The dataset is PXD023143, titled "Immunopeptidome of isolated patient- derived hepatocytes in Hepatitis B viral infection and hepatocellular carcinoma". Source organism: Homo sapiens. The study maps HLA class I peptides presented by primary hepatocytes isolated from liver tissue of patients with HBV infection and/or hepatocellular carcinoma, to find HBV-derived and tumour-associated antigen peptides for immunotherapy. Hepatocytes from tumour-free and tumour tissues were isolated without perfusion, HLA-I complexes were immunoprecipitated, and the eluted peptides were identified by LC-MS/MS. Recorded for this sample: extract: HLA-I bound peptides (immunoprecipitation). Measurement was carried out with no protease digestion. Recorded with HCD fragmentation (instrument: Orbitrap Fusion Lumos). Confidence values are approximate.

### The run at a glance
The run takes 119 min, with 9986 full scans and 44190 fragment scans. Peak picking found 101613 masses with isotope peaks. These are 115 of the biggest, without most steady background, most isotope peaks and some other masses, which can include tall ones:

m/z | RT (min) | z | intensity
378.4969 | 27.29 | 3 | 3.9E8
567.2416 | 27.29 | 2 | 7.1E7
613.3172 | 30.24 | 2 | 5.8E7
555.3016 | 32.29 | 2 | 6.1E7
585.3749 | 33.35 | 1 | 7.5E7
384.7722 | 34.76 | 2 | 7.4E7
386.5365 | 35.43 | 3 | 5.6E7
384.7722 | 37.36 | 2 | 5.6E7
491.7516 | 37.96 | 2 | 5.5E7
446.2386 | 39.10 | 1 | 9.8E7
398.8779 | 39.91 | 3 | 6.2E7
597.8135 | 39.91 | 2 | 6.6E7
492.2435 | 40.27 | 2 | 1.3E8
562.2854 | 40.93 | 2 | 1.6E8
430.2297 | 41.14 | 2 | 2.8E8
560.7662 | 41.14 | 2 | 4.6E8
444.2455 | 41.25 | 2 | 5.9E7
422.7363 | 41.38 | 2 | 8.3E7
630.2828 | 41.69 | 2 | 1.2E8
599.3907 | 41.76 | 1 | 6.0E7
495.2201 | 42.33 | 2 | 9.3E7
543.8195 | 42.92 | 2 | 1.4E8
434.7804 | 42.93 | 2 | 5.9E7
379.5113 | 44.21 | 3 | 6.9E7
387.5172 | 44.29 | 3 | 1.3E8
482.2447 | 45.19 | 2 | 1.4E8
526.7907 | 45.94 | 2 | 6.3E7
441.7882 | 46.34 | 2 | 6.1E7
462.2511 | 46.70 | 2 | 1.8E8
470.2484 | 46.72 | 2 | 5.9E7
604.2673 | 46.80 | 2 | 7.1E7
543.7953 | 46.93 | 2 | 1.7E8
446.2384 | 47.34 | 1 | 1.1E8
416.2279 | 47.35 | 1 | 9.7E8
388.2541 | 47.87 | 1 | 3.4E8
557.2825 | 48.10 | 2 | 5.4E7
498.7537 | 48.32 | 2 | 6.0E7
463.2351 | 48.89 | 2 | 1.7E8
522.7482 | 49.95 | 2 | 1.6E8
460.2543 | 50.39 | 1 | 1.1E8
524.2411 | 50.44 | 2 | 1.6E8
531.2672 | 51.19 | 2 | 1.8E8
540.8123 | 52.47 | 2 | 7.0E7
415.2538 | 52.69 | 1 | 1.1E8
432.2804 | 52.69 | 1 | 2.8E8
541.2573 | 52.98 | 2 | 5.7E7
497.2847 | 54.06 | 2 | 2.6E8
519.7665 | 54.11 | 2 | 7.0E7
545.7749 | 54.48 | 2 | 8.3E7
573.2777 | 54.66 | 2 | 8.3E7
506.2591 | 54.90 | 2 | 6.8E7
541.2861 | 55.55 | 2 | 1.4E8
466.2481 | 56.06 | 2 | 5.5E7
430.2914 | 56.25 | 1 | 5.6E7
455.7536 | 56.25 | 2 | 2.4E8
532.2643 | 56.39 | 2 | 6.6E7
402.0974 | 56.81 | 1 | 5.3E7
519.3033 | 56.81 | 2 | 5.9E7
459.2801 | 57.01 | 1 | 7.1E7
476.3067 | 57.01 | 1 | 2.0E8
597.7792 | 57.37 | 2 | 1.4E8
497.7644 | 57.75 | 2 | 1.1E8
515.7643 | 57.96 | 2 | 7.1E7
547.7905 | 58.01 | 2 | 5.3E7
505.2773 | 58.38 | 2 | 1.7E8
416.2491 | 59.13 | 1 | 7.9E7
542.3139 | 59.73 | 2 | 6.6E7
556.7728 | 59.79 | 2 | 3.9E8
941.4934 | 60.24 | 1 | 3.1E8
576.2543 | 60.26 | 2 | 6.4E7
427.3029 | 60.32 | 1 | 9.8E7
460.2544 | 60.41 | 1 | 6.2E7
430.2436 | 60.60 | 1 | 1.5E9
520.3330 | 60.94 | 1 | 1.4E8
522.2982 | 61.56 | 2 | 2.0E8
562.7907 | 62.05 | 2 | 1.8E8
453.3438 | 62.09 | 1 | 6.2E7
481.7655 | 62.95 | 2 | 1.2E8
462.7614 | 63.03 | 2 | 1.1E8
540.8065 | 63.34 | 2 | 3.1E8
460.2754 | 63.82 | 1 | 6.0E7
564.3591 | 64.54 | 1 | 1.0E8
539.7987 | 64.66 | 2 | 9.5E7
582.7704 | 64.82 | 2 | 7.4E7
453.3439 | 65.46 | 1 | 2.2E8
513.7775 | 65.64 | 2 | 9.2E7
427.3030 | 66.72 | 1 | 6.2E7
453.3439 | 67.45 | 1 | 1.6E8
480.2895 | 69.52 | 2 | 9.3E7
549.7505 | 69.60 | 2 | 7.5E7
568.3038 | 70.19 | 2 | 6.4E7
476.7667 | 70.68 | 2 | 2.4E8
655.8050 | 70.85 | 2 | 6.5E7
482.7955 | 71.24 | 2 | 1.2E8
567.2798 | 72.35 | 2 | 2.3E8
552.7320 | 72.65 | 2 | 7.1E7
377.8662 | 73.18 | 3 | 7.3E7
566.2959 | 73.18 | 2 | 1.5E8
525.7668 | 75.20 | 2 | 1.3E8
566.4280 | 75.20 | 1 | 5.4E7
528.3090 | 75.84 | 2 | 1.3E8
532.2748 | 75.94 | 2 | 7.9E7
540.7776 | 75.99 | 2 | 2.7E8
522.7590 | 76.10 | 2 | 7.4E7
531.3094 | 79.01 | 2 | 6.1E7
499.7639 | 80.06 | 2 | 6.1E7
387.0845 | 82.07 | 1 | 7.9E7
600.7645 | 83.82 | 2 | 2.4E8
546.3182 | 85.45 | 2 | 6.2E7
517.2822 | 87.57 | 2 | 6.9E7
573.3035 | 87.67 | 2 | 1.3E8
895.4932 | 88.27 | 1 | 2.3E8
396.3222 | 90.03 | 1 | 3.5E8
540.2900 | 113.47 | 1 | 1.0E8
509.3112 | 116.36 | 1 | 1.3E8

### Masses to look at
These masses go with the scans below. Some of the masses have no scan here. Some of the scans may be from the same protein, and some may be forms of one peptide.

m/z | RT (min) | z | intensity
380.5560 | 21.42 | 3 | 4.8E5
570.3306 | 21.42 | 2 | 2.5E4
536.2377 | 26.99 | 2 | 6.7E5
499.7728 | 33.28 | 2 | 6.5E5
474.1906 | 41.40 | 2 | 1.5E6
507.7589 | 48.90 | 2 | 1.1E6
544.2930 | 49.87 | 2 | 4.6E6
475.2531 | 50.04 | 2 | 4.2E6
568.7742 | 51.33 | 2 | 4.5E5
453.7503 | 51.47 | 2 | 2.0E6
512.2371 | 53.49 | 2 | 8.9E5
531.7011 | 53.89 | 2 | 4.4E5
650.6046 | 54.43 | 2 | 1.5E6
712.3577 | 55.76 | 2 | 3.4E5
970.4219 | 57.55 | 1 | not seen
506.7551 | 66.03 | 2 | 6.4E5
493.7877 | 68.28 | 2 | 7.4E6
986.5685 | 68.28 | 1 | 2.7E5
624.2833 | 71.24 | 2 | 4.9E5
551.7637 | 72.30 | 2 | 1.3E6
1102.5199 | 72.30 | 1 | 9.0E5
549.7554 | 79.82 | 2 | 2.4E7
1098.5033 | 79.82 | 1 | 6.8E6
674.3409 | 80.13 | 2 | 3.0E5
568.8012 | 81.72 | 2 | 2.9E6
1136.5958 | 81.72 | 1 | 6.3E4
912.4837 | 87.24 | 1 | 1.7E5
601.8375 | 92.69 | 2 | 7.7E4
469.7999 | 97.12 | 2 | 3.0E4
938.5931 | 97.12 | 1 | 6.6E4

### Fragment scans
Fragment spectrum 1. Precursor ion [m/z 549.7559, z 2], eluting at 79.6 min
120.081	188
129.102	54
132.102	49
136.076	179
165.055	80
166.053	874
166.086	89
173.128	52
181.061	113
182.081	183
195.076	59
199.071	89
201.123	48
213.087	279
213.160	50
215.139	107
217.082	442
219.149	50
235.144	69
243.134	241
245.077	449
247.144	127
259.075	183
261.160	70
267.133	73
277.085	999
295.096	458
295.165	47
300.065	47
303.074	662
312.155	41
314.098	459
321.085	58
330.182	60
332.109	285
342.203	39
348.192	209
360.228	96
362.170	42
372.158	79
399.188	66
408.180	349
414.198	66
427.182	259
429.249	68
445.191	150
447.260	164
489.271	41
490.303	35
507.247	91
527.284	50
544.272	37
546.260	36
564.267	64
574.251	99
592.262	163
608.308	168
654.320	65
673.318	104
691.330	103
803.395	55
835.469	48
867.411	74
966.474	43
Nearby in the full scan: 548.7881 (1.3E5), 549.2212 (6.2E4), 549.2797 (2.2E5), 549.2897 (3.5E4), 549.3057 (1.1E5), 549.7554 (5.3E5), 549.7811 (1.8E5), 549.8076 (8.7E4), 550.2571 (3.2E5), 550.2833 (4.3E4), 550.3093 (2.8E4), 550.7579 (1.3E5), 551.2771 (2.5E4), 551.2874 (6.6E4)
Peak annotations:
y1 +M[+15.9949]: 166.053
y2 +E: 295.096
y3 +I: 408.180
y4 +V: 507.247
y5 +F: 654.320
b2 +DE: 245.077
b3 +S: 332.109
b4 +L: 445.191
b5 +F: 592.262
b6 +V: 691.330
y2-H2O: 277.085
b3-H2O: 314.098
b4-H2O: 427.182
b5-H2O: 574.251
b6-H2O: 673.318
a2: 217.082
a5: 564.267
SL-CO internal: 173.128
SL internal: 201.123
VI internal: 213.160
IE-CO internal: 215.139
FV-CO internal: 219.149
IE internal: 243.134
FV internal: 247.144
LF internal: 261.160
SLF-H2O internal: 330.182
VIE internal: 342.203
SLF internal: 348.192
LFV internal: 360.228
SLFV internal: 447.260
FVIE internal: 489.271
Imm-F: 120.081
Hits:
1) DESLFVIEM[+15.9949] - very strong
Source protein: Aldehyde oxidase (AOX1, Q06278)

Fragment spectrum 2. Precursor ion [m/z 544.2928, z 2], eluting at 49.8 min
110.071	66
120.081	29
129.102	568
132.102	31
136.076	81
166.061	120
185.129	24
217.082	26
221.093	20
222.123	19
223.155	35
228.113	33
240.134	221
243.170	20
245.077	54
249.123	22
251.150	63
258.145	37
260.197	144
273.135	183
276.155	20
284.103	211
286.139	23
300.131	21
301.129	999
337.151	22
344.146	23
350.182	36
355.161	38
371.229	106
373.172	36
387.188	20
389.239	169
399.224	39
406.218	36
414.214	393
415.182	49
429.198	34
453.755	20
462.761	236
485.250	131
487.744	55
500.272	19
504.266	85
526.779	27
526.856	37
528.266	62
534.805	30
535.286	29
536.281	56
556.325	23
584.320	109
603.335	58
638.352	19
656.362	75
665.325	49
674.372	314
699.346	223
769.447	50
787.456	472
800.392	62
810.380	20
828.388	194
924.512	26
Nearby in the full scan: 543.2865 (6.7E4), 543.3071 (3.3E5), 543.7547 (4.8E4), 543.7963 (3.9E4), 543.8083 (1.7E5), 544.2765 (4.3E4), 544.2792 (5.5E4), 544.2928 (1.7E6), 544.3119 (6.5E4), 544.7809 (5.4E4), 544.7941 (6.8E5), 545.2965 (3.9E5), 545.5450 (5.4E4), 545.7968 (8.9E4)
Peak annotations:
y1 +L: 132.102
y2 +K: 260.197
y3 +E: 389.239
y4 +D: 504.266
y5 +V: 603.335
y6 +A: 674.372
y7 +I: 787.456
y8 +H: 924.512
y8^2: 462.761
b2 +YH: 301.129
b3 +I: 414.214
b4 +A: 485.250
b5 +V: 584.320
b6 +D: 699.346
b7 +E: 828.388
y2-NH3: 243.170
y3-H2O: 371.229
y6-H2O: 656.362
y7-H2O: 769.447
y8-H2O^2: 453.755
b7-H2O: 810.380
a2: 273.135
a5: 556.325
a7: 800.392
precursor-H2O^2: 535.286
IA internal: 185.129
DE-CO internal: 217.082
HI-CO internal: 223.155
EK-H2O internal: 240.134
DE internal: 245.077
HI internal: 251.150
EK internal: 258.145
AVD internal: 286.139
VDE internal: 344.146
DEK-H2O internal: 355.161
DEK internal: 373.172
IAVD internal: 399.224
AVDE internal: 415.182
Imm-H: 110.071
Imm-Y: 136.076
Hits:
1) YHIAVDEKL - very strong
Source protein: WD repeat-containing protein 81 (WDR81, Q562E7)

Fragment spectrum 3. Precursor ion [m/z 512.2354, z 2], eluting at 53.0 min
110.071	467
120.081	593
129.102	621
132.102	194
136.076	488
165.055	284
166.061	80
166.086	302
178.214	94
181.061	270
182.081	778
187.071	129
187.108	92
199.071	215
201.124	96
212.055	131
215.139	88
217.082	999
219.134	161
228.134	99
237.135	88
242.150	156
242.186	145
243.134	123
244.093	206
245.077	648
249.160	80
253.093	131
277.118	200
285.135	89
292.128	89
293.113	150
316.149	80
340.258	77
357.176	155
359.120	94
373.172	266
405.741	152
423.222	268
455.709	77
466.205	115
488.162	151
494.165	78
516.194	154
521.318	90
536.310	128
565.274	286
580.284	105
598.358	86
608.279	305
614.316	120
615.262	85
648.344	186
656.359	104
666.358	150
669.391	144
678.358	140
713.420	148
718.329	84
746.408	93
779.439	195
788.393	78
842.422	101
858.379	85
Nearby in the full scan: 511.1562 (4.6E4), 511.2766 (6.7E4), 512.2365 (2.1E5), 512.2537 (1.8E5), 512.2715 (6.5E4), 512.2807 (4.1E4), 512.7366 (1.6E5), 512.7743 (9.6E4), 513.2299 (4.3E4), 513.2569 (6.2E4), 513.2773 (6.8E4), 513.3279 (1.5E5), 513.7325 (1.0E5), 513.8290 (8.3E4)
Peak annotations:
y1 +F: 166.086
y3 +KE: 423.222
y4 +L: 536.310
b2 +DE: 245.077
b3 +N: 359.120
b4 +E: 488.162
b7 +LKE: 858.379
y2-H2O: 277.118
a2: 217.082
NEL internal: 357.176
Imm-F: 120.081
Hits:
1) DENELKEF - very strong
Source protein: Ras GTPase-activating protein-binding protein 2 (G3BP2, Q9UN86)

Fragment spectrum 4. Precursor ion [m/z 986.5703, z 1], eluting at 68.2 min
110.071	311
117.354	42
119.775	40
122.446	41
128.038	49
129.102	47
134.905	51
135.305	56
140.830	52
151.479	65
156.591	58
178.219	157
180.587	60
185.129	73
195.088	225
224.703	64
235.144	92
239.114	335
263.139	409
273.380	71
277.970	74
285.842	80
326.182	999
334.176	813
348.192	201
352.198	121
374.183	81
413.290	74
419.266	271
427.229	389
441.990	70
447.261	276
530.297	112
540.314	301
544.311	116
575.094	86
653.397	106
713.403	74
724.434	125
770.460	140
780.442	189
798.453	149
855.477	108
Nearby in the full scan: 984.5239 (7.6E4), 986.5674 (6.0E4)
Peak annotations:
y3 +HGI: 326.182
y4 +T: 427.229
y5 +L: 540.314
y6 +I: 653.397
y7 +A: 724.434
b2 +VY: 263.139
b3 +A: 334.176
b4 +I: 447.261
b7 +LTH: 798.453
b8 +G: 855.477
b7-H2O: 780.442
a2: 235.144
a4: 419.266
a7: 770.460
AI internal: 185.129
HG internal: 195.088
TH internal: 239.114
YAI internal: 348.192
LTH internal: 352.198
Imm-H: 110.071
Hits:
1) VYAILTHGI - very strong
Source protein: Ribose-phosphate pyrophosphokinase 1 (PRPS1, P60891) (or a close relative)

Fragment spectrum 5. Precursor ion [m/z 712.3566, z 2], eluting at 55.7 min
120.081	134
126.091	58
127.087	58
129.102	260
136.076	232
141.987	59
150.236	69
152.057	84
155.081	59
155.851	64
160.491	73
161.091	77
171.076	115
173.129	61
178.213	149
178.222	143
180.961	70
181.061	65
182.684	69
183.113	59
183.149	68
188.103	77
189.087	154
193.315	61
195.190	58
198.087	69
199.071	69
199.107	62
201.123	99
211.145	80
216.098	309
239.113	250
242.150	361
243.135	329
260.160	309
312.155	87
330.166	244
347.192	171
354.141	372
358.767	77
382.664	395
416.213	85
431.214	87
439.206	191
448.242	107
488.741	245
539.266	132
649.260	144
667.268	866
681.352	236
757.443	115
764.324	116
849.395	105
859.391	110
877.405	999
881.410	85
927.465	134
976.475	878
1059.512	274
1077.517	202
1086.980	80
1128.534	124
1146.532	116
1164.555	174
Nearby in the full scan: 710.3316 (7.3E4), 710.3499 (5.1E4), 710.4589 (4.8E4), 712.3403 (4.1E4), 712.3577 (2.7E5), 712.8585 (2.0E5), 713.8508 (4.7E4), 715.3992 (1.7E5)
Peak annotations:
y2 +QL: 260.160
y3 +S: 347.192
y4 +T: 448.242
y7 +PIV: 757.443
b2 +TH: 239.113
b3 +D: 354.141
b6 +PSE: 667.268
b7 +P: 764.324
b7^2: 382.664
b8 +I: 877.405
b8^2: 439.206
b9 +V: 976.475
b9^2: 488.741
b10 +T: 1077.517
b10^2: 539.266
b11 +S: 1164.555
y2-H2O: 242.150
y2-NH3: 243.135
y3-NH3: 330.166
y4-NH3: 431.214
b6-H2O: 649.260
b8-H2O: 859.391
b10-H2O: 1059.512
b11-H2O: 1146.532
TS-CO internal: 161.091
TS-H2O internal: 171.076
VT-CO internal: 173.129
VT-H2O internal: 183.113
PI-CO internal: 183.149
SQ-CO internal: 188.103
TS internal: 189.087
SQ-H2O internal: 198.087
VT internal: 201.123
PI internal: 211.145
SQ internal: 216.098
VTSQ internal: 416.213
Hits:
1) THDPSEPIVTSQL - very strong
Source protein: 5'-AMP-activated protein kinase subunit beta-1 (PRKAB1, Q9Y478)

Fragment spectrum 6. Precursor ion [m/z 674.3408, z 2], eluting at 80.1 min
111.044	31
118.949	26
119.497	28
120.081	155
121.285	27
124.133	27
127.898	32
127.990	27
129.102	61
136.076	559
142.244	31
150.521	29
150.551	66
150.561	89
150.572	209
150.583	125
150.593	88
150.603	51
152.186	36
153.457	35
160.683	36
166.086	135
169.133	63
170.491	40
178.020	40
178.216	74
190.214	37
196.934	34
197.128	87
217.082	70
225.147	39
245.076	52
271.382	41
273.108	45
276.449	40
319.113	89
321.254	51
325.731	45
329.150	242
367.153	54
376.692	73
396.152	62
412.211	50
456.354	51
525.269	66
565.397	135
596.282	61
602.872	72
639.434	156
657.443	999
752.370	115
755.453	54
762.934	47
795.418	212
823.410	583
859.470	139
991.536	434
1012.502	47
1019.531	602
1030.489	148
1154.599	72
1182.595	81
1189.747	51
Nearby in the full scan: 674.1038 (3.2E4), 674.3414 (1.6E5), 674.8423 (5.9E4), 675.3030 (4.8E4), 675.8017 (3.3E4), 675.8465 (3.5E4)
Peak annotations:
y1 +F: 166.086
y2 +Y: 329.150
y4 +PV: 525.269
b4: 596.282
b6 +VG: 752.370
b6^2: 376.692
b7 +A: 823.410
b7^2: 412.211
b9 +PV: 1019.531
b10 +Y: 1182.595
a7: 795.418
a9: 991.536
a10: 1154.599
Imm-F: 120.081
Imm-Y: 136.076
Hits:
1) RYFEVGAPVYF - very strong
Source protein: NPC1-like intracellular cholesterol transporter 1 (NPC1L1, Q9UHC9)

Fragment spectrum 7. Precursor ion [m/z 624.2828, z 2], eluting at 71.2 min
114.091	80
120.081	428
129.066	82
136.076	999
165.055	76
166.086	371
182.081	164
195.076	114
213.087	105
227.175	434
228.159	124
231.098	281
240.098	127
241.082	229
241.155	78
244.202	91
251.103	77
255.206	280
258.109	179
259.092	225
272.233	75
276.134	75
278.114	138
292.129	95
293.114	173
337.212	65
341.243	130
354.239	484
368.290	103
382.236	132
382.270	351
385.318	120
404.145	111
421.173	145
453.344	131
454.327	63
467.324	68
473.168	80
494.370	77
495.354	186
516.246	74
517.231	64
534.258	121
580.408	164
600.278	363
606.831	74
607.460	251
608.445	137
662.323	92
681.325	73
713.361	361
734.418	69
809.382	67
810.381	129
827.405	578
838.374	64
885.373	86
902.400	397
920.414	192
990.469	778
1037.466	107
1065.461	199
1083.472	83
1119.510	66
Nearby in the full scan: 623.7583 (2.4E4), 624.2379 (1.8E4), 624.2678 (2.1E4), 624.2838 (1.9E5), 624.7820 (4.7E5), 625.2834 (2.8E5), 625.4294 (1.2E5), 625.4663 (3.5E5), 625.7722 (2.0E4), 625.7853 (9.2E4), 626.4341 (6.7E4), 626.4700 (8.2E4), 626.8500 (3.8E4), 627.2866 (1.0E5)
Peak annotations:
y1 +Y: 182.081
y6: 827.405
y7 +Y: 990.469
y8 +E: 1119.510
b2 +QE: 258.109
b3 +Y: 421.173
b4 +L: 534.258
b5 +F: 681.325
b6 +Q: 809.382
y2-H2O: 292.129
y2-NH3: 293.114
b2-H2O: 240.098
b2-NH3: 241.082
b3-NH3: 404.145
b4-H2O: 516.246
b4-NH3: 517.231
b7-H2O: 920.414
Imm-F: 120.081
Imm-Y: 136.076
Hits:
1) QEYLFQEQY - very strong
Source protein: Selenocysteine-specific elongation factor (EEFSEC, P57772)

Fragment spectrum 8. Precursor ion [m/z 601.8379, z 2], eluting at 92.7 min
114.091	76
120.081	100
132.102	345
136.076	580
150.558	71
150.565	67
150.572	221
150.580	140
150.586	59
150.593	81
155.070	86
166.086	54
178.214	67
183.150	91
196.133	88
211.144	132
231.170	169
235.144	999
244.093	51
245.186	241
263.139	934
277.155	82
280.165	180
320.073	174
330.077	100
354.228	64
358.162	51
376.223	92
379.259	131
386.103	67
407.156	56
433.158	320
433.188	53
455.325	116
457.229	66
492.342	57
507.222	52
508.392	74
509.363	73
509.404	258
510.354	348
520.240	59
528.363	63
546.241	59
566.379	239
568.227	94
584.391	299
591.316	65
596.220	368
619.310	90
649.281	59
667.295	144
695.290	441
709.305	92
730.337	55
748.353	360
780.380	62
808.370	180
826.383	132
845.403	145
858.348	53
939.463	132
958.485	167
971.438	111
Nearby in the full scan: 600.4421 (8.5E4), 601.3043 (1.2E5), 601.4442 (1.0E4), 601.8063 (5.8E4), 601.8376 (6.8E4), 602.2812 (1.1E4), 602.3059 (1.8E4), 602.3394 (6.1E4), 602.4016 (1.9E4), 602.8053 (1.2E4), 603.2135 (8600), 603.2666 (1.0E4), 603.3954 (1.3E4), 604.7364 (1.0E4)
Peak annotations:
y1 +L: 132.102
y2 +I: 245.186
y4 +PL: 455.325
b2 +VY: 263.139
b5 +QDL: 619.310
b6 +E: 748.353
b7 +P: 845.403
b8 +L: 958.485
y1-H2O: 114.091
b6-H2O: 730.337
a2: 235.144
a5: 591.316
DLE internal: 358.162
YQD internal: 407.156
YQDL internal: 520.240
Imm-Y: 136.076
Hits:
1) VYQDLEPLIL - very strong
Source protein: Aldehyde oxidase (AOX1, Q06278)

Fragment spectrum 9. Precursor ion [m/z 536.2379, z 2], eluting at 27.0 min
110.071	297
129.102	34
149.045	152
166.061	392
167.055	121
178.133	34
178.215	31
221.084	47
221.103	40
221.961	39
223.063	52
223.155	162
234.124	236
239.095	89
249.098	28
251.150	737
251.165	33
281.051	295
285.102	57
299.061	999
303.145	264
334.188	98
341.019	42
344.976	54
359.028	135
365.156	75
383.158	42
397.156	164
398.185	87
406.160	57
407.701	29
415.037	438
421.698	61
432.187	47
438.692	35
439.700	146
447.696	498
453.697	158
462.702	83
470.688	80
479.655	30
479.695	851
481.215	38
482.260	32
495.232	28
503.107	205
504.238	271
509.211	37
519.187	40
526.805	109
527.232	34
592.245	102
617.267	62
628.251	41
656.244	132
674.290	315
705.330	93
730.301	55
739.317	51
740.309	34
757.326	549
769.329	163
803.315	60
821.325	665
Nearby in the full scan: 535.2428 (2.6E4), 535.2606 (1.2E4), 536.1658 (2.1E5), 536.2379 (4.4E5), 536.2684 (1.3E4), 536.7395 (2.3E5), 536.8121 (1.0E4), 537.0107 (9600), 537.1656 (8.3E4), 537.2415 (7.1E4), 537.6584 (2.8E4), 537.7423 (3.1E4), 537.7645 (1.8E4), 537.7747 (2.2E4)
Peak annotations:
y2 +HF: 303.145
y3 +E: 432.187
y5 +GQ: 617.267
y6 +G: 674.290
y7 +M[+15.9949]: 821.325
y8^2 +H: 479.695
b2 +IH: 251.150
b3 +M[+15.9949]: 398.185
b7: 769.329
b8^2 +H: 453.697
y7-CH4SO: 757.326
y7-H2O: 803.315
y8-CH4SO^2: 447.696
y8-H2O^2: 470.688
b3-CH4SO: 334.188
b7-CH4SO: 705.330
a2: 223.155
precursor-CH4SO^2: 504.238
precursor-H2O^2: 527.232
Imm-H: 110.071
Hits:
1) IHM[+15.9949]GGQEHF - very strong
Source protein: Aldehyde oxidase (AOX1, Q06278)

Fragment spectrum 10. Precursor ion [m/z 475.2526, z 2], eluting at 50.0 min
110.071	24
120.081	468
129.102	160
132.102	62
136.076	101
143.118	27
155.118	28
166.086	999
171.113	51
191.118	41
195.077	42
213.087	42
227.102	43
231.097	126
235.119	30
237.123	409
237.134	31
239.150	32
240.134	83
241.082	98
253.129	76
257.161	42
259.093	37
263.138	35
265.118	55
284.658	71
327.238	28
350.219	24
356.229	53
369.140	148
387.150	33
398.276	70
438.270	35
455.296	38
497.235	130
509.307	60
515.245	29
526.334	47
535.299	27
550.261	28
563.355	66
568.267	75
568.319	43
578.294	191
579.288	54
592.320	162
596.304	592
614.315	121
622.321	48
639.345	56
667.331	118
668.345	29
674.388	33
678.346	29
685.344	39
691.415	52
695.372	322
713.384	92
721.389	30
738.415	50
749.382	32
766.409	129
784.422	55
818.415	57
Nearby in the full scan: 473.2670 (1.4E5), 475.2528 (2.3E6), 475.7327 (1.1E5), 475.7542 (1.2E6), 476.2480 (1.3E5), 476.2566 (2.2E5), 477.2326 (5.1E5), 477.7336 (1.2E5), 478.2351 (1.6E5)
Peak annotations:
y1 +F: 166.086
y2 +A: 237.123
y5 +KVV: 563.355
y6 +Q: 691.415
b2 +EE: 259.093
b3 +Q: 387.150
b4 +K: 515.245
b5 +V: 614.315
b6 +V: 713.384
b7 +A: 784.422
y6-NH3: 674.388
b2-H2O: 241.082
b3-H2O: 369.140
b4-H2O: 497.235
b5-H2O: 596.304
b6-H2O: 695.372
b7-H2O: 766.409
a2: 231.097
VA-CO internal: 143.118
VA internal: 171.113
QK internal: 257.161
KVV internal: 327.238
QKV internal: 356.229
KVVA internal: 398.276
QKVV internal: 455.296
Imm-F: 120.081
Hits:
1) EEQKVVAF - very strong
Source protein: Mitochondrial inner membrane m-AAA protease component paraplegin (SPG7, Q9UQ90)

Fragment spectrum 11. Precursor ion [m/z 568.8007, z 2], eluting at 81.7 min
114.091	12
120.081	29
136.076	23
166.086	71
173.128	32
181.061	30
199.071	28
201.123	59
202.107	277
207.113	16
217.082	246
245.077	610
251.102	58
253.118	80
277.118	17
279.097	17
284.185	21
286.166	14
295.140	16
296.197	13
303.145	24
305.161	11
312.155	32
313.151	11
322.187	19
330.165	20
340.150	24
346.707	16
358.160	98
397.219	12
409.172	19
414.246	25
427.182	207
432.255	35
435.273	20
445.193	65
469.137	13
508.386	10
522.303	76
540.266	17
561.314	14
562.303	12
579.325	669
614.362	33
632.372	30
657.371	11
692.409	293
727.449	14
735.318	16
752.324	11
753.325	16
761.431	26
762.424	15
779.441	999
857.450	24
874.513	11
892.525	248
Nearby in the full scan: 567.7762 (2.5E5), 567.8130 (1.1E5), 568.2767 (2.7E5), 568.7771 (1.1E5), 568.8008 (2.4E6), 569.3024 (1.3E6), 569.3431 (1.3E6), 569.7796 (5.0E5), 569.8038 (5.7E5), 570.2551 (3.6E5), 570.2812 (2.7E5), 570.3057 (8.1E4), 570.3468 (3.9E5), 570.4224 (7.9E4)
Peak annotations:
y1 +F: 166.086
y2 +R: 322.187
y3 +L: 435.273
y4 +S: 522.303
y5 +G: 579.325
y6 +I: 692.409
y6^2: 346.707
y7 +S: 779.441
y8 +I: 892.525
b2 +DE: 245.077
b3 +I: 358.160
b4 +S: 445.193
y2-NH3: 305.161
y5-H2O: 561.314
y5-NH3: 562.303
y7-H2O: 761.431
y8-H2O: 874.513
b3-H2O: 340.150
b4-H2O: 427.182
b5-H2O: 540.266
a2: 217.082
a3: 330.165
IS-CO internal: 173.128
IS internal: 201.123
GSLR internal: 414.246
Imm-F: 120.081
Hits:
1) DEISIGSLRF - very strong
Source protein: Molybdenum cofactor sulfurase (MOCOS, Q96EN8)

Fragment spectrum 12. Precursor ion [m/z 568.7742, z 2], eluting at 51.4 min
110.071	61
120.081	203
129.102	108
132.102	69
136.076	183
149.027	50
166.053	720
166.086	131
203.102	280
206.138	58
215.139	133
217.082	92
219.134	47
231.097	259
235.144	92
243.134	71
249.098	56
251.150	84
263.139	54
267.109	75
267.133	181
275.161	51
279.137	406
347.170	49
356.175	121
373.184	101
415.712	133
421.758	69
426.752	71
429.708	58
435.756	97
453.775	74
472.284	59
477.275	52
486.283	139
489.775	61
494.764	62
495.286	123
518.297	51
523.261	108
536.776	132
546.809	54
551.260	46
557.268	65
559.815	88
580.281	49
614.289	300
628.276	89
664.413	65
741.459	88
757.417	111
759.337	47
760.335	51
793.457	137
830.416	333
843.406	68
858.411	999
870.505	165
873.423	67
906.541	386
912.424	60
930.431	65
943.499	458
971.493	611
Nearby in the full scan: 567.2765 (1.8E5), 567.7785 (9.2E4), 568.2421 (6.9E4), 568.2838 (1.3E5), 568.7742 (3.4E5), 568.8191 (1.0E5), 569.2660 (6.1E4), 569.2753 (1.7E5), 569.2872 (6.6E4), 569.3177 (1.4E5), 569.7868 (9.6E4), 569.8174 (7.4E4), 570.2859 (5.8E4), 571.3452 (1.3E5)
Peak annotations:
y1 +M[+15.9949]: 166.053
y2 +L: 279.137
y4 +PF: 523.261
y5 +G: 580.281
b3 +TRD: 373.184
b5 +PS: 557.268
b6 +G: 614.289
b7^2 +P: 356.175
b8 +F: 858.411
b8^2: 429.708
b9 +L: 971.493
y2-CH4SO: 215.139
b7-H2O^2: 347.170
a8: 830.416
a9: 943.499
precursor-CH4SO^2: 536.776
Imm-F: 120.081
Hits:
1) TRDPSGPFLM[+15.9949] - very strong
Source protein: Selenocysteine-specific elongation factor (EEFSEC, P57772)

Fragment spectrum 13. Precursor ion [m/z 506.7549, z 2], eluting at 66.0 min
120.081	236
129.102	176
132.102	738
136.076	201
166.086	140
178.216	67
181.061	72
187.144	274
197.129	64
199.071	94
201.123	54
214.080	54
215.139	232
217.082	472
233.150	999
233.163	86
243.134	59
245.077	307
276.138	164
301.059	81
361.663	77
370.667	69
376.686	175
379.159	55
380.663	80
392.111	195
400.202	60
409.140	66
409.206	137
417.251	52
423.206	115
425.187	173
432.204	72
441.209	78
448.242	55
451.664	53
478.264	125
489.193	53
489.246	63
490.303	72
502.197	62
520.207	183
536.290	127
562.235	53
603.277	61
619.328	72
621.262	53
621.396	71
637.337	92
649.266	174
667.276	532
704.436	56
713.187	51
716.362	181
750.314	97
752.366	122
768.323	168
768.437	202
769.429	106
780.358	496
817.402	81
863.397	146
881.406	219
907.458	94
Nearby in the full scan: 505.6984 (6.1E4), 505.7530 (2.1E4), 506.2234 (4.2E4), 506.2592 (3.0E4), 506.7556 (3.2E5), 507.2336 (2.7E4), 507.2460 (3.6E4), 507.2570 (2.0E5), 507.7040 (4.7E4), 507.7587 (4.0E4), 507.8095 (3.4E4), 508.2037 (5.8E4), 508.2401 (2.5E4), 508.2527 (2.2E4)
Peak annotations:
y1 +I: 132.102
y2 +T: 233.150
y5 +KFI: 621.396
y6 +M[+15.9949]: 768.437
b2 +DE: 245.077
b3 +M[+15.9949]: 392.111
b4 +K: 520.207
b5 +F: 667.276
b6 +I: 780.358
b7 +T: 881.406
b7^2: 441.209
y2-H2O: 215.139
y6-CH4SO: 704.436
b4-H2O: 502.197
b5-CH4SO: 603.277
b5-H2O: 649.266
b6-CH4SO: 716.362
b7-H2O: 863.397
b7-H2O^2: 432.204
a2: 217.082
a6: 752.366
M[+15.9949]K internal: 276.138
M[+15.9949]KF internal: 423.206
KFIT internal: 490.303
M[+15.9949]KFI internal: 536.290
Imm-F: 120.081
Hits:
1) DEM[+15.9949]KFITI - very strong
Source protein: Annexin A8 (ANXA8, P13928) (or a close relative)

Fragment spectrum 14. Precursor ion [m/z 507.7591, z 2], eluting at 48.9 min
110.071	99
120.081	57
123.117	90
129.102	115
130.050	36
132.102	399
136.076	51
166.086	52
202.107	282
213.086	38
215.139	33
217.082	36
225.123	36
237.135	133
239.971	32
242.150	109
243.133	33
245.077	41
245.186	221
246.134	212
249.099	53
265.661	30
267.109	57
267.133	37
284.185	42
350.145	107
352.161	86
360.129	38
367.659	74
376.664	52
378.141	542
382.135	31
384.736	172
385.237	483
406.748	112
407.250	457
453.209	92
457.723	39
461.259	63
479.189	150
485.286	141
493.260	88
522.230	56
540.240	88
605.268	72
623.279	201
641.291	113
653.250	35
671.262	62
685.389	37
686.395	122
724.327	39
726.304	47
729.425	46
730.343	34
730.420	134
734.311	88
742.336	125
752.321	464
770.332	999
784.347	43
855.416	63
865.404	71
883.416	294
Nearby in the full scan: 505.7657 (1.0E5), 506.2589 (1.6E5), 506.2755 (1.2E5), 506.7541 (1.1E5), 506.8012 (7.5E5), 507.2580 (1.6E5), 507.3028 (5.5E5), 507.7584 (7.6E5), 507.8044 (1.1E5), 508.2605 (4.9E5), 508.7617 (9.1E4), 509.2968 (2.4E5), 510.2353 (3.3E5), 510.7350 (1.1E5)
Peak annotations:
y1 +L: 132.102
y2 +L: 245.186
b2 +VH: 237.135
b3 +D: 352.161
b4 +T: 453.209
b5 +S: 540.240
b6 +T: 641.291
b7 +E: 770.332
b8 +L: 883.416
b5-H2O: 522.230
b6-H2O: 623.279
b7-H2O: 752.321
b7-H2O^2: 376.664
b8-H2O: 865.404
a7: 742.336
a8: 855.416
EL-CO internal: 215.139
DT internal: 217.082
EL-H2O internal: 225.123
EL internal: 243.133
Imm-H: 110.071
Hits:
1) VHDTSTELL - very strong
Source protein: Zinc finger MYM-type protein 1 (ZMYM1, Q5SVZ6)

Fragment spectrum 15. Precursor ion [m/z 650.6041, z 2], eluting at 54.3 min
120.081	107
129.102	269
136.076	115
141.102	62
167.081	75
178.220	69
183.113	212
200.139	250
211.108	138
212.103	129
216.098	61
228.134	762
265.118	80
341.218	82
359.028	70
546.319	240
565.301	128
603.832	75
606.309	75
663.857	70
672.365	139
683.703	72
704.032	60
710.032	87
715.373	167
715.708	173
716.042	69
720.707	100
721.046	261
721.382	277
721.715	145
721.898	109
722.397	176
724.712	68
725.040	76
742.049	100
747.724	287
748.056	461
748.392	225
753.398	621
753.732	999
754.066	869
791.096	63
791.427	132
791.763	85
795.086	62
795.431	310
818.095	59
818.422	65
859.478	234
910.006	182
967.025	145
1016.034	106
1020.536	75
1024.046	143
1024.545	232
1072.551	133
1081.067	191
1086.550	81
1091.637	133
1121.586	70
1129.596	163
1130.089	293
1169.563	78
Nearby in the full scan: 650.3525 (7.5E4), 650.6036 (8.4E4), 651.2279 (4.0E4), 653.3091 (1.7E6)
Peak annotations: none made
Hits: no confident match

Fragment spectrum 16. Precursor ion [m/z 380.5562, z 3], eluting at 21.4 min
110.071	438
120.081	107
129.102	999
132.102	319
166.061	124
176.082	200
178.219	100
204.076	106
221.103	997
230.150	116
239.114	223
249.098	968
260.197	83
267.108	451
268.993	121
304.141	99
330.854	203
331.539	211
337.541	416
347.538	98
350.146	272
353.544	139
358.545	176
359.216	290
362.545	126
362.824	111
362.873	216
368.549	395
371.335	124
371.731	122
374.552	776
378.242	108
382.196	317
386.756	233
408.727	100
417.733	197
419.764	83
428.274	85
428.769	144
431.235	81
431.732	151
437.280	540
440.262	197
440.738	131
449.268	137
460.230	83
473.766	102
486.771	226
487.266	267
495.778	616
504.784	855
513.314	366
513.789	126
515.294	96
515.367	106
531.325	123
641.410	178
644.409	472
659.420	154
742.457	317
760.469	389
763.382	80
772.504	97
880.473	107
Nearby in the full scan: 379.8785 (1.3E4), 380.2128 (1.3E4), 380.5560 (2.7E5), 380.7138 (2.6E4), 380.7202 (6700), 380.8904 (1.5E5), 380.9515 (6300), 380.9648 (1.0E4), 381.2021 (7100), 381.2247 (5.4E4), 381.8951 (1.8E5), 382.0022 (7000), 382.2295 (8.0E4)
Peak annotations:
y1 +L: 132.102
y2 +K: 260.197
y4 +RV: 515.367
y5 +E: 644.409
y6 +K: 772.504
y6^2: 386.756
y7^2 +T: 437.280
y8^3 +H: 337.541
b2 +EH: 267.108
b7^2: 440.738
b8^2 +K: 504.784
y6-NH3^2: 378.242
y7-H2O^2: 428.274
y7-NH3^2: 428.769
b2-H2O: 249.098
b3-H2O: 350.146
b6-H2O: 763.382
b6-H2O^2: 382.196
b7-H2O^2: 431.732
b8-H2O^2: 495.778
a2: 239.114
precursor-H2O^3: 374.552
TK internal: 230.150
KERV internal: 513.314
TKER internal: 515.294
Imm-H: 110.071
Hits:
1) EHTKERVKL - very strong
Source protein: Protein RCC2 (RCC2, Q9P258)

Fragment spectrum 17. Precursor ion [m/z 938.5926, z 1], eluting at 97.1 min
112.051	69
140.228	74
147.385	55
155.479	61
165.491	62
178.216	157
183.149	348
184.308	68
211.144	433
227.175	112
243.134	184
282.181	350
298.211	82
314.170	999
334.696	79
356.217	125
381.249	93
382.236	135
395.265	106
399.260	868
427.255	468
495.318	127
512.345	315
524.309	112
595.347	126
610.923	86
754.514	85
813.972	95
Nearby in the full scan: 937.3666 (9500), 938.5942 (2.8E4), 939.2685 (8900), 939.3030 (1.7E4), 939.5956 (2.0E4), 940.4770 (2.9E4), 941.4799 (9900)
Peak annotations:
y4: 399.260
y5 +L: 512.345
b2 +LE: 243.134
b3 +A: 314.170
b4 +I: 427.255
y4-H2O: 381.249
LP-CO internal: 183.149
LP internal: 211.144
IL internal: 227.175
PLA internal: 282.181
AIL internal: 298.211
AILP internal: 395.265
Hits:
1) LEAILPLAV - strong
Source protein: Ribosomal oxygenase 1 (RIOX1, Q9H6W3)

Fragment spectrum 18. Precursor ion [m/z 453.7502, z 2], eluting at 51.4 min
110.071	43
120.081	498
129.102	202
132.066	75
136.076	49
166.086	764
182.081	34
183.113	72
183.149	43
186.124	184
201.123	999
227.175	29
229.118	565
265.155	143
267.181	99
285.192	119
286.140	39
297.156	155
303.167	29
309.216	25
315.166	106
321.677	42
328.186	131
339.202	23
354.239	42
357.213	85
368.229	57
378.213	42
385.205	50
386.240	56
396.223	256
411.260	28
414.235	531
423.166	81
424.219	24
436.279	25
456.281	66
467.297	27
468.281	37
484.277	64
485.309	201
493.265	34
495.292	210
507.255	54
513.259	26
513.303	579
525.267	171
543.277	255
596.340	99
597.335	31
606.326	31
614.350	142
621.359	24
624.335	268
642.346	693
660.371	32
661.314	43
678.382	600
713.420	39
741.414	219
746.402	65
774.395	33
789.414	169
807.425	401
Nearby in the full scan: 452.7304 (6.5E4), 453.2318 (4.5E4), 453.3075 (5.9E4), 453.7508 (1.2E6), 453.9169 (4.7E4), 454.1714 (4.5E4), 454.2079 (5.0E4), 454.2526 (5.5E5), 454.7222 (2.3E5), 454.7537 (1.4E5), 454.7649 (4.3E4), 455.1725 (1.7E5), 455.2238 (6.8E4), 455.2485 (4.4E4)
Peak annotations:
y1 +F: 166.086
y2 +V: 265.155
y4 +VE: 493.265
y5 +K: 621.359
y6 +G: 678.382
y7 +E: 807.425
b2 +VE: 229.118
b3 +G: 286.140
b4 +K: 414.235
b5 +V: 513.303
b6 +E: 642.346
b6^2: 321.677
b7 +V: 741.414
y6-H2O: 660.371
y7-H2O: 789.414
b4-H2O: 396.223
b5-H2O: 495.292
b6-H2O: 624.335
a2: 201.123
a4: 386.240
a5: 485.309
a6: 614.350
a7: 713.420
GK internal: 186.124
GKV internal: 285.192
EGK-H2O internal: 297.156
EGK internal: 315.166
VEV internal: 328.186
KVE-H2O internal: 339.202
KVE internal: 357.213
KVEV internal: 456.281
Imm-F: 120.081
Hits:
1) VEGKVEVF - very strong
Source protein: 2-Hydroxyacid oxidase 1 (HAO1, Q9UJM8)

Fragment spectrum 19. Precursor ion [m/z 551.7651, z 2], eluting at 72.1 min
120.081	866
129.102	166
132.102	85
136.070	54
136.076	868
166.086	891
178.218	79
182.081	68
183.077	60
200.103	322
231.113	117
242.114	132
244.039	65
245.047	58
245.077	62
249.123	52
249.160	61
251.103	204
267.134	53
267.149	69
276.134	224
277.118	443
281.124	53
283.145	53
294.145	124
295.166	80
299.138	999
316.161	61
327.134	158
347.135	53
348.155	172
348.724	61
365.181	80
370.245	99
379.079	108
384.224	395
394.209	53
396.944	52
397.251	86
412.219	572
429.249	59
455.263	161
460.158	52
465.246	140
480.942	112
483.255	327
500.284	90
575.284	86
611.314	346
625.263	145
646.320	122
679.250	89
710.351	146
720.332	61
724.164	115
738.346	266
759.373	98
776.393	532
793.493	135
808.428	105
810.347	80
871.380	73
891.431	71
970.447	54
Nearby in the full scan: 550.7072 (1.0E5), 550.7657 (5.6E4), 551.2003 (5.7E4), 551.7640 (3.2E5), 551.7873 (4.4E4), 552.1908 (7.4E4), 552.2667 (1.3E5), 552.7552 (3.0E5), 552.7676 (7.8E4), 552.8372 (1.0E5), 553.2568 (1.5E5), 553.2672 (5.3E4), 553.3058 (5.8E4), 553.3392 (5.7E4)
Peak annotations:
y1 +F: 166.086
y2 +Q: 294.145
y3 +A: 365.181
y8: 776.393
b2 +YY: 327.134
b6: 625.263
b7 +I: 738.346
y2-H2O: 276.134
y2-NH3: 277.118
y3-NH3: 348.155
y8-NH3: 759.373
b7-H2O: 720.332
a2: 299.138
a7: 710.351
AQ internal: 200.103
PGS internal: 242.114
PGSGI internal: 412.219
PGSGIA internal: 483.255
Imm-F: 120.081
Imm-Y: 136.076
Hits:
1) YYPGSGIAQF - very strong
Source protein: Vitamin K-dependent protein S (PROS1, P07225)

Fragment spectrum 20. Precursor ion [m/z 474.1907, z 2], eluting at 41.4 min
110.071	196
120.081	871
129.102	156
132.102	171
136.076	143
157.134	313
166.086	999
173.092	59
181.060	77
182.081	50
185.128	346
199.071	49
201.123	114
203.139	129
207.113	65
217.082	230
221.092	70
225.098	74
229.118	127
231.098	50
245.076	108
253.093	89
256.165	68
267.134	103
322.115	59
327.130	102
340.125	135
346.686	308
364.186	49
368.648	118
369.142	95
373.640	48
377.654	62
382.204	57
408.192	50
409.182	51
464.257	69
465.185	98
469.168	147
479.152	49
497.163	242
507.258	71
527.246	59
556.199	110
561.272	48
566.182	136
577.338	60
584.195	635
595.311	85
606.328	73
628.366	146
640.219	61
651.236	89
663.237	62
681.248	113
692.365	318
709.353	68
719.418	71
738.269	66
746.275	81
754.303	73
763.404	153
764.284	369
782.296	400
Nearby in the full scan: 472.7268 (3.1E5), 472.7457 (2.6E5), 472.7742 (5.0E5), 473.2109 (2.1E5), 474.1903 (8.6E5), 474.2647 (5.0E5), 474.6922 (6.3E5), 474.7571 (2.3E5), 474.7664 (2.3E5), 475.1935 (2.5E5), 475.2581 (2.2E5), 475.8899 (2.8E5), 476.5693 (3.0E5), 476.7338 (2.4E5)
Peak annotations:
y1 +F: 166.086
y2 +T: 267.134
y3 +P: 364.186
b2 +DE: 245.076
b4 +DH: 497.163
b5 +S: 584.195
b6 +P: 681.248
b7 +T: 782.296
b4-H2O: 479.152
b5-H2O: 566.182
b6-H2O: 663.237
b7-H2O: 764.284
a2: 217.082
a4: 469.168
a5: 556.199
a7: 754.303
precursor-H2O^2: 465.185
HS internal: 225.098
DH internal: 253.093
DHS-H2O internal: 322.115
DHS internal: 340.125
Imm-H: 110.071
Imm-F: 120.081
Hits:
1) DEDHSPTF - very strong
Source protein: Ankyrin repeat domain-containing protein 12 (ANKRD12, Q6UB98)

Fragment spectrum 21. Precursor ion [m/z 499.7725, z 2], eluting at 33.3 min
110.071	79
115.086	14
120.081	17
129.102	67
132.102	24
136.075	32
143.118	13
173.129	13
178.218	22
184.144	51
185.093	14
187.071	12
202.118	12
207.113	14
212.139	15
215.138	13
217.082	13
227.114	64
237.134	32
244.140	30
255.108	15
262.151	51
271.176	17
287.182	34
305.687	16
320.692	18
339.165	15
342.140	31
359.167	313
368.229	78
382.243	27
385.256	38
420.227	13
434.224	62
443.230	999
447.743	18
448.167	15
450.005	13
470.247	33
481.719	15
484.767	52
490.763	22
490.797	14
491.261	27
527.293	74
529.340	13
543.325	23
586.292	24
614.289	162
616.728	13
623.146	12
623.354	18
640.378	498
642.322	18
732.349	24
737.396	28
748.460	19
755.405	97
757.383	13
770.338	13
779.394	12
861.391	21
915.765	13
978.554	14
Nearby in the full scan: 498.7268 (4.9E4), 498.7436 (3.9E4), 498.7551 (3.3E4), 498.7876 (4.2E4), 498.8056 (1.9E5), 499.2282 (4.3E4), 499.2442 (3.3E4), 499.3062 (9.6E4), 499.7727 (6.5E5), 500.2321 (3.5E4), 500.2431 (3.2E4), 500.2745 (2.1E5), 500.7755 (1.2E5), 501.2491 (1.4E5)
Peak annotations:
y1 +L: 132.102
y3 +PR: 385.256
y5 +SA: 543.325
y6 +P: 640.378
y6^2: 320.692
y7 +D: 755.405
b2 +SR: 244.140
b3 +D: 359.167
b6 +PSA: 614.289
b8^2 +PR: 434.224
y2-NH3: 271.176
y3-NH3: 368.229
y6-NH3: 623.354
y7-H2O: 737.396
y8-NH3^2: 447.743
b2-NH3: 227.114
b3-NH3: 342.140
a6: 586.292
precursor-H2O^2: 490.763
precursor-NH3^2: 491.261
PS internal: 185.093
Hits:
1) SRDPSAPRL - very strong
Source protein: Molybdenum cofactor sulfurase (MOCOS, Q96EN8)

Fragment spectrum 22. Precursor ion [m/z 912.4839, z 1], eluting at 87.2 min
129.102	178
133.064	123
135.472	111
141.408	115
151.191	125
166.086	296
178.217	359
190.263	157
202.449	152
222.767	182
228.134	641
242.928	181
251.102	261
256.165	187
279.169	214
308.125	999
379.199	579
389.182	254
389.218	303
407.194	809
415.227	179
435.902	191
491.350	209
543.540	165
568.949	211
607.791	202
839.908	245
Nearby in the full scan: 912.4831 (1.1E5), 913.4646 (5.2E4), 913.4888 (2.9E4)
Peak annotations:
y1 +F: 166.086
y2 +L: 279.169
b2 +SY: 251.102
b3 +G: 308.125
b4 +V: 407.194
y3-H2O: 389.218
b4-H2O: 389.182
a4: 379.199
GVV internal: 256.165
Hits:
1) SYGVVQLF - very strong
Source protein: WD repeat-containing protein 81 (WDR81, Q562E7)

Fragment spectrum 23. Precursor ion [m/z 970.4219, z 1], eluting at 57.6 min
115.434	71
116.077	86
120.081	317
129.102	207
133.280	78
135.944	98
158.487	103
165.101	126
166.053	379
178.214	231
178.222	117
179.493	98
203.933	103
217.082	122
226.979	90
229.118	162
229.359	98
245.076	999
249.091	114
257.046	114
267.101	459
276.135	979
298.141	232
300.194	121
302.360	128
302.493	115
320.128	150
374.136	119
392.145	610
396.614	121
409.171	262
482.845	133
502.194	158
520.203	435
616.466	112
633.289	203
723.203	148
Peak annotations:
y1 +M[+15.9949]: 166.053
y2 +T: 267.101
b2 +DE: 245.076
b3 +F: 392.145
b4 +Q: 520.203
b5 +I: 633.289
y2-H2O: 249.091
y3-H2O: 320.128
b4-H2O: 502.194
a2: 217.082
FQ internal: 276.135
Imm-F: 120.081
Hits:
1) DEFQIATM[+15.9949] - very strong
Source protein: Serine/threonine-protein kinase 26 (STK26, Q9P289)

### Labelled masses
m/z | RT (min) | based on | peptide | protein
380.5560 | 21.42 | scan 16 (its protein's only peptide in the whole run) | EHTKERVKL | RCC2 (rests on one peptide)
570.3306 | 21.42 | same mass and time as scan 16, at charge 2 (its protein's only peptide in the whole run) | EHTKERVKL | RCC2 (rests on one peptide)
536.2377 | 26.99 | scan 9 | IHM[+15.9949]GGQEHF | AOX1
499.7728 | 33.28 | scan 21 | SRDPSAPRL | MOCOS
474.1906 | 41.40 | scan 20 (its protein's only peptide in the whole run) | DEDHSPTF | ANKRD12 (rests on one peptide)
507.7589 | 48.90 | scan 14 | VHDTSTELL | ZMYM1
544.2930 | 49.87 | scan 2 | YHIAVDEKL | WDR81
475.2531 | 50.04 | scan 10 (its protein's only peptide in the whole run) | EEQKVVAF | SPG7 (rests on one peptide)
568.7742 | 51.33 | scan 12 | TRDPSGPFLM[+15.9949] | EEFSEC
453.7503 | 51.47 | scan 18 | VEGKVEVF | HAO1
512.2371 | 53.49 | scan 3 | DENELKEF | G3BP2
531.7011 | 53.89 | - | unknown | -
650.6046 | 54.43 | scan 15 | unknown | -
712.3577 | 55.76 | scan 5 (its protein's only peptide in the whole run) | THDPSEPIVTSQL | PRKAB1 (rests on one peptide)
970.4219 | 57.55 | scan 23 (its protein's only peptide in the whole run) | DEFQIATM[+15.9949] | STK26 (rests on one peptide)
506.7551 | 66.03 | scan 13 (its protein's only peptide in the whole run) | DEM[+15.9949]KFITI | ANXA8 (or a close relative) (rests on one peptide)
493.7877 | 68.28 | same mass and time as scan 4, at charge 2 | VYAILTHGI | PRPS1 (or a close relative)
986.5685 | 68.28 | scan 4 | VYAILTHGI | PRPS1 (or a close relative)
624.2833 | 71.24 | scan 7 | QEYLFQEQY | EEFSEC
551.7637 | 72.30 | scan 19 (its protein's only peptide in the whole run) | YYPGSGIAQF | PROS1 (rests on one peptide)
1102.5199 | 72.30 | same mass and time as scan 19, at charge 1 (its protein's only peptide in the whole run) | YYPGSGIAQF | PROS1 (rests on one peptide)
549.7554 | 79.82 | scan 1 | DESLFVIEM[+15.9949] | AOX1
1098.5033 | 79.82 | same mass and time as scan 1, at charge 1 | DESLFVIEM[+15.9949] | AOX1
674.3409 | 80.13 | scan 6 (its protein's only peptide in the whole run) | RYFEVGAPVYF | NPC1L1 (rests on one peptide)
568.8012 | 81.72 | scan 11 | DEISIGSLRF | MOCOS
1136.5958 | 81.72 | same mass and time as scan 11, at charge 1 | DEISIGSLRF | MOCOS
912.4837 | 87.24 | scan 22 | SYGVVQLF | WDR81
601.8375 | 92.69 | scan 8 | VYQDLEPLIL | AOX1
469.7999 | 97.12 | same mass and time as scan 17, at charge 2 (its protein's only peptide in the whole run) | LEAILPLAV | RIOX1 (rests on one peptide)
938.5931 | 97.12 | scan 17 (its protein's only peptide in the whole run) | LEAILPLAV | RIOX1 (rests on one peptide)

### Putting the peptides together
- Scans 1, 8 and 9: 3 peptides of Aldehyde oxidase (AOX1, Q06278). These scans cover residues 696-705, 743-751 and 881-889 of its 1338 residues.
- Scans 2 and 22: 2 peptides of WD repeat-containing protein 81 (WDR81, Q562E7). These scans cover residues 287-295 and 577-584 of its 1941 residues.
- Scans 7 and 12: 2 peptides of Selenocysteine-specific elongation factor (EEFSEC, P57772). These scans cover residues 217-226 and 371-379 of its 596 residues.
- Scans 11 and 21: 2 peptides of Molybdenum cofactor sulfurase (MOCOS, Q96EN8). These scans cover residues 18-26 and 793-802 of its 888 residues.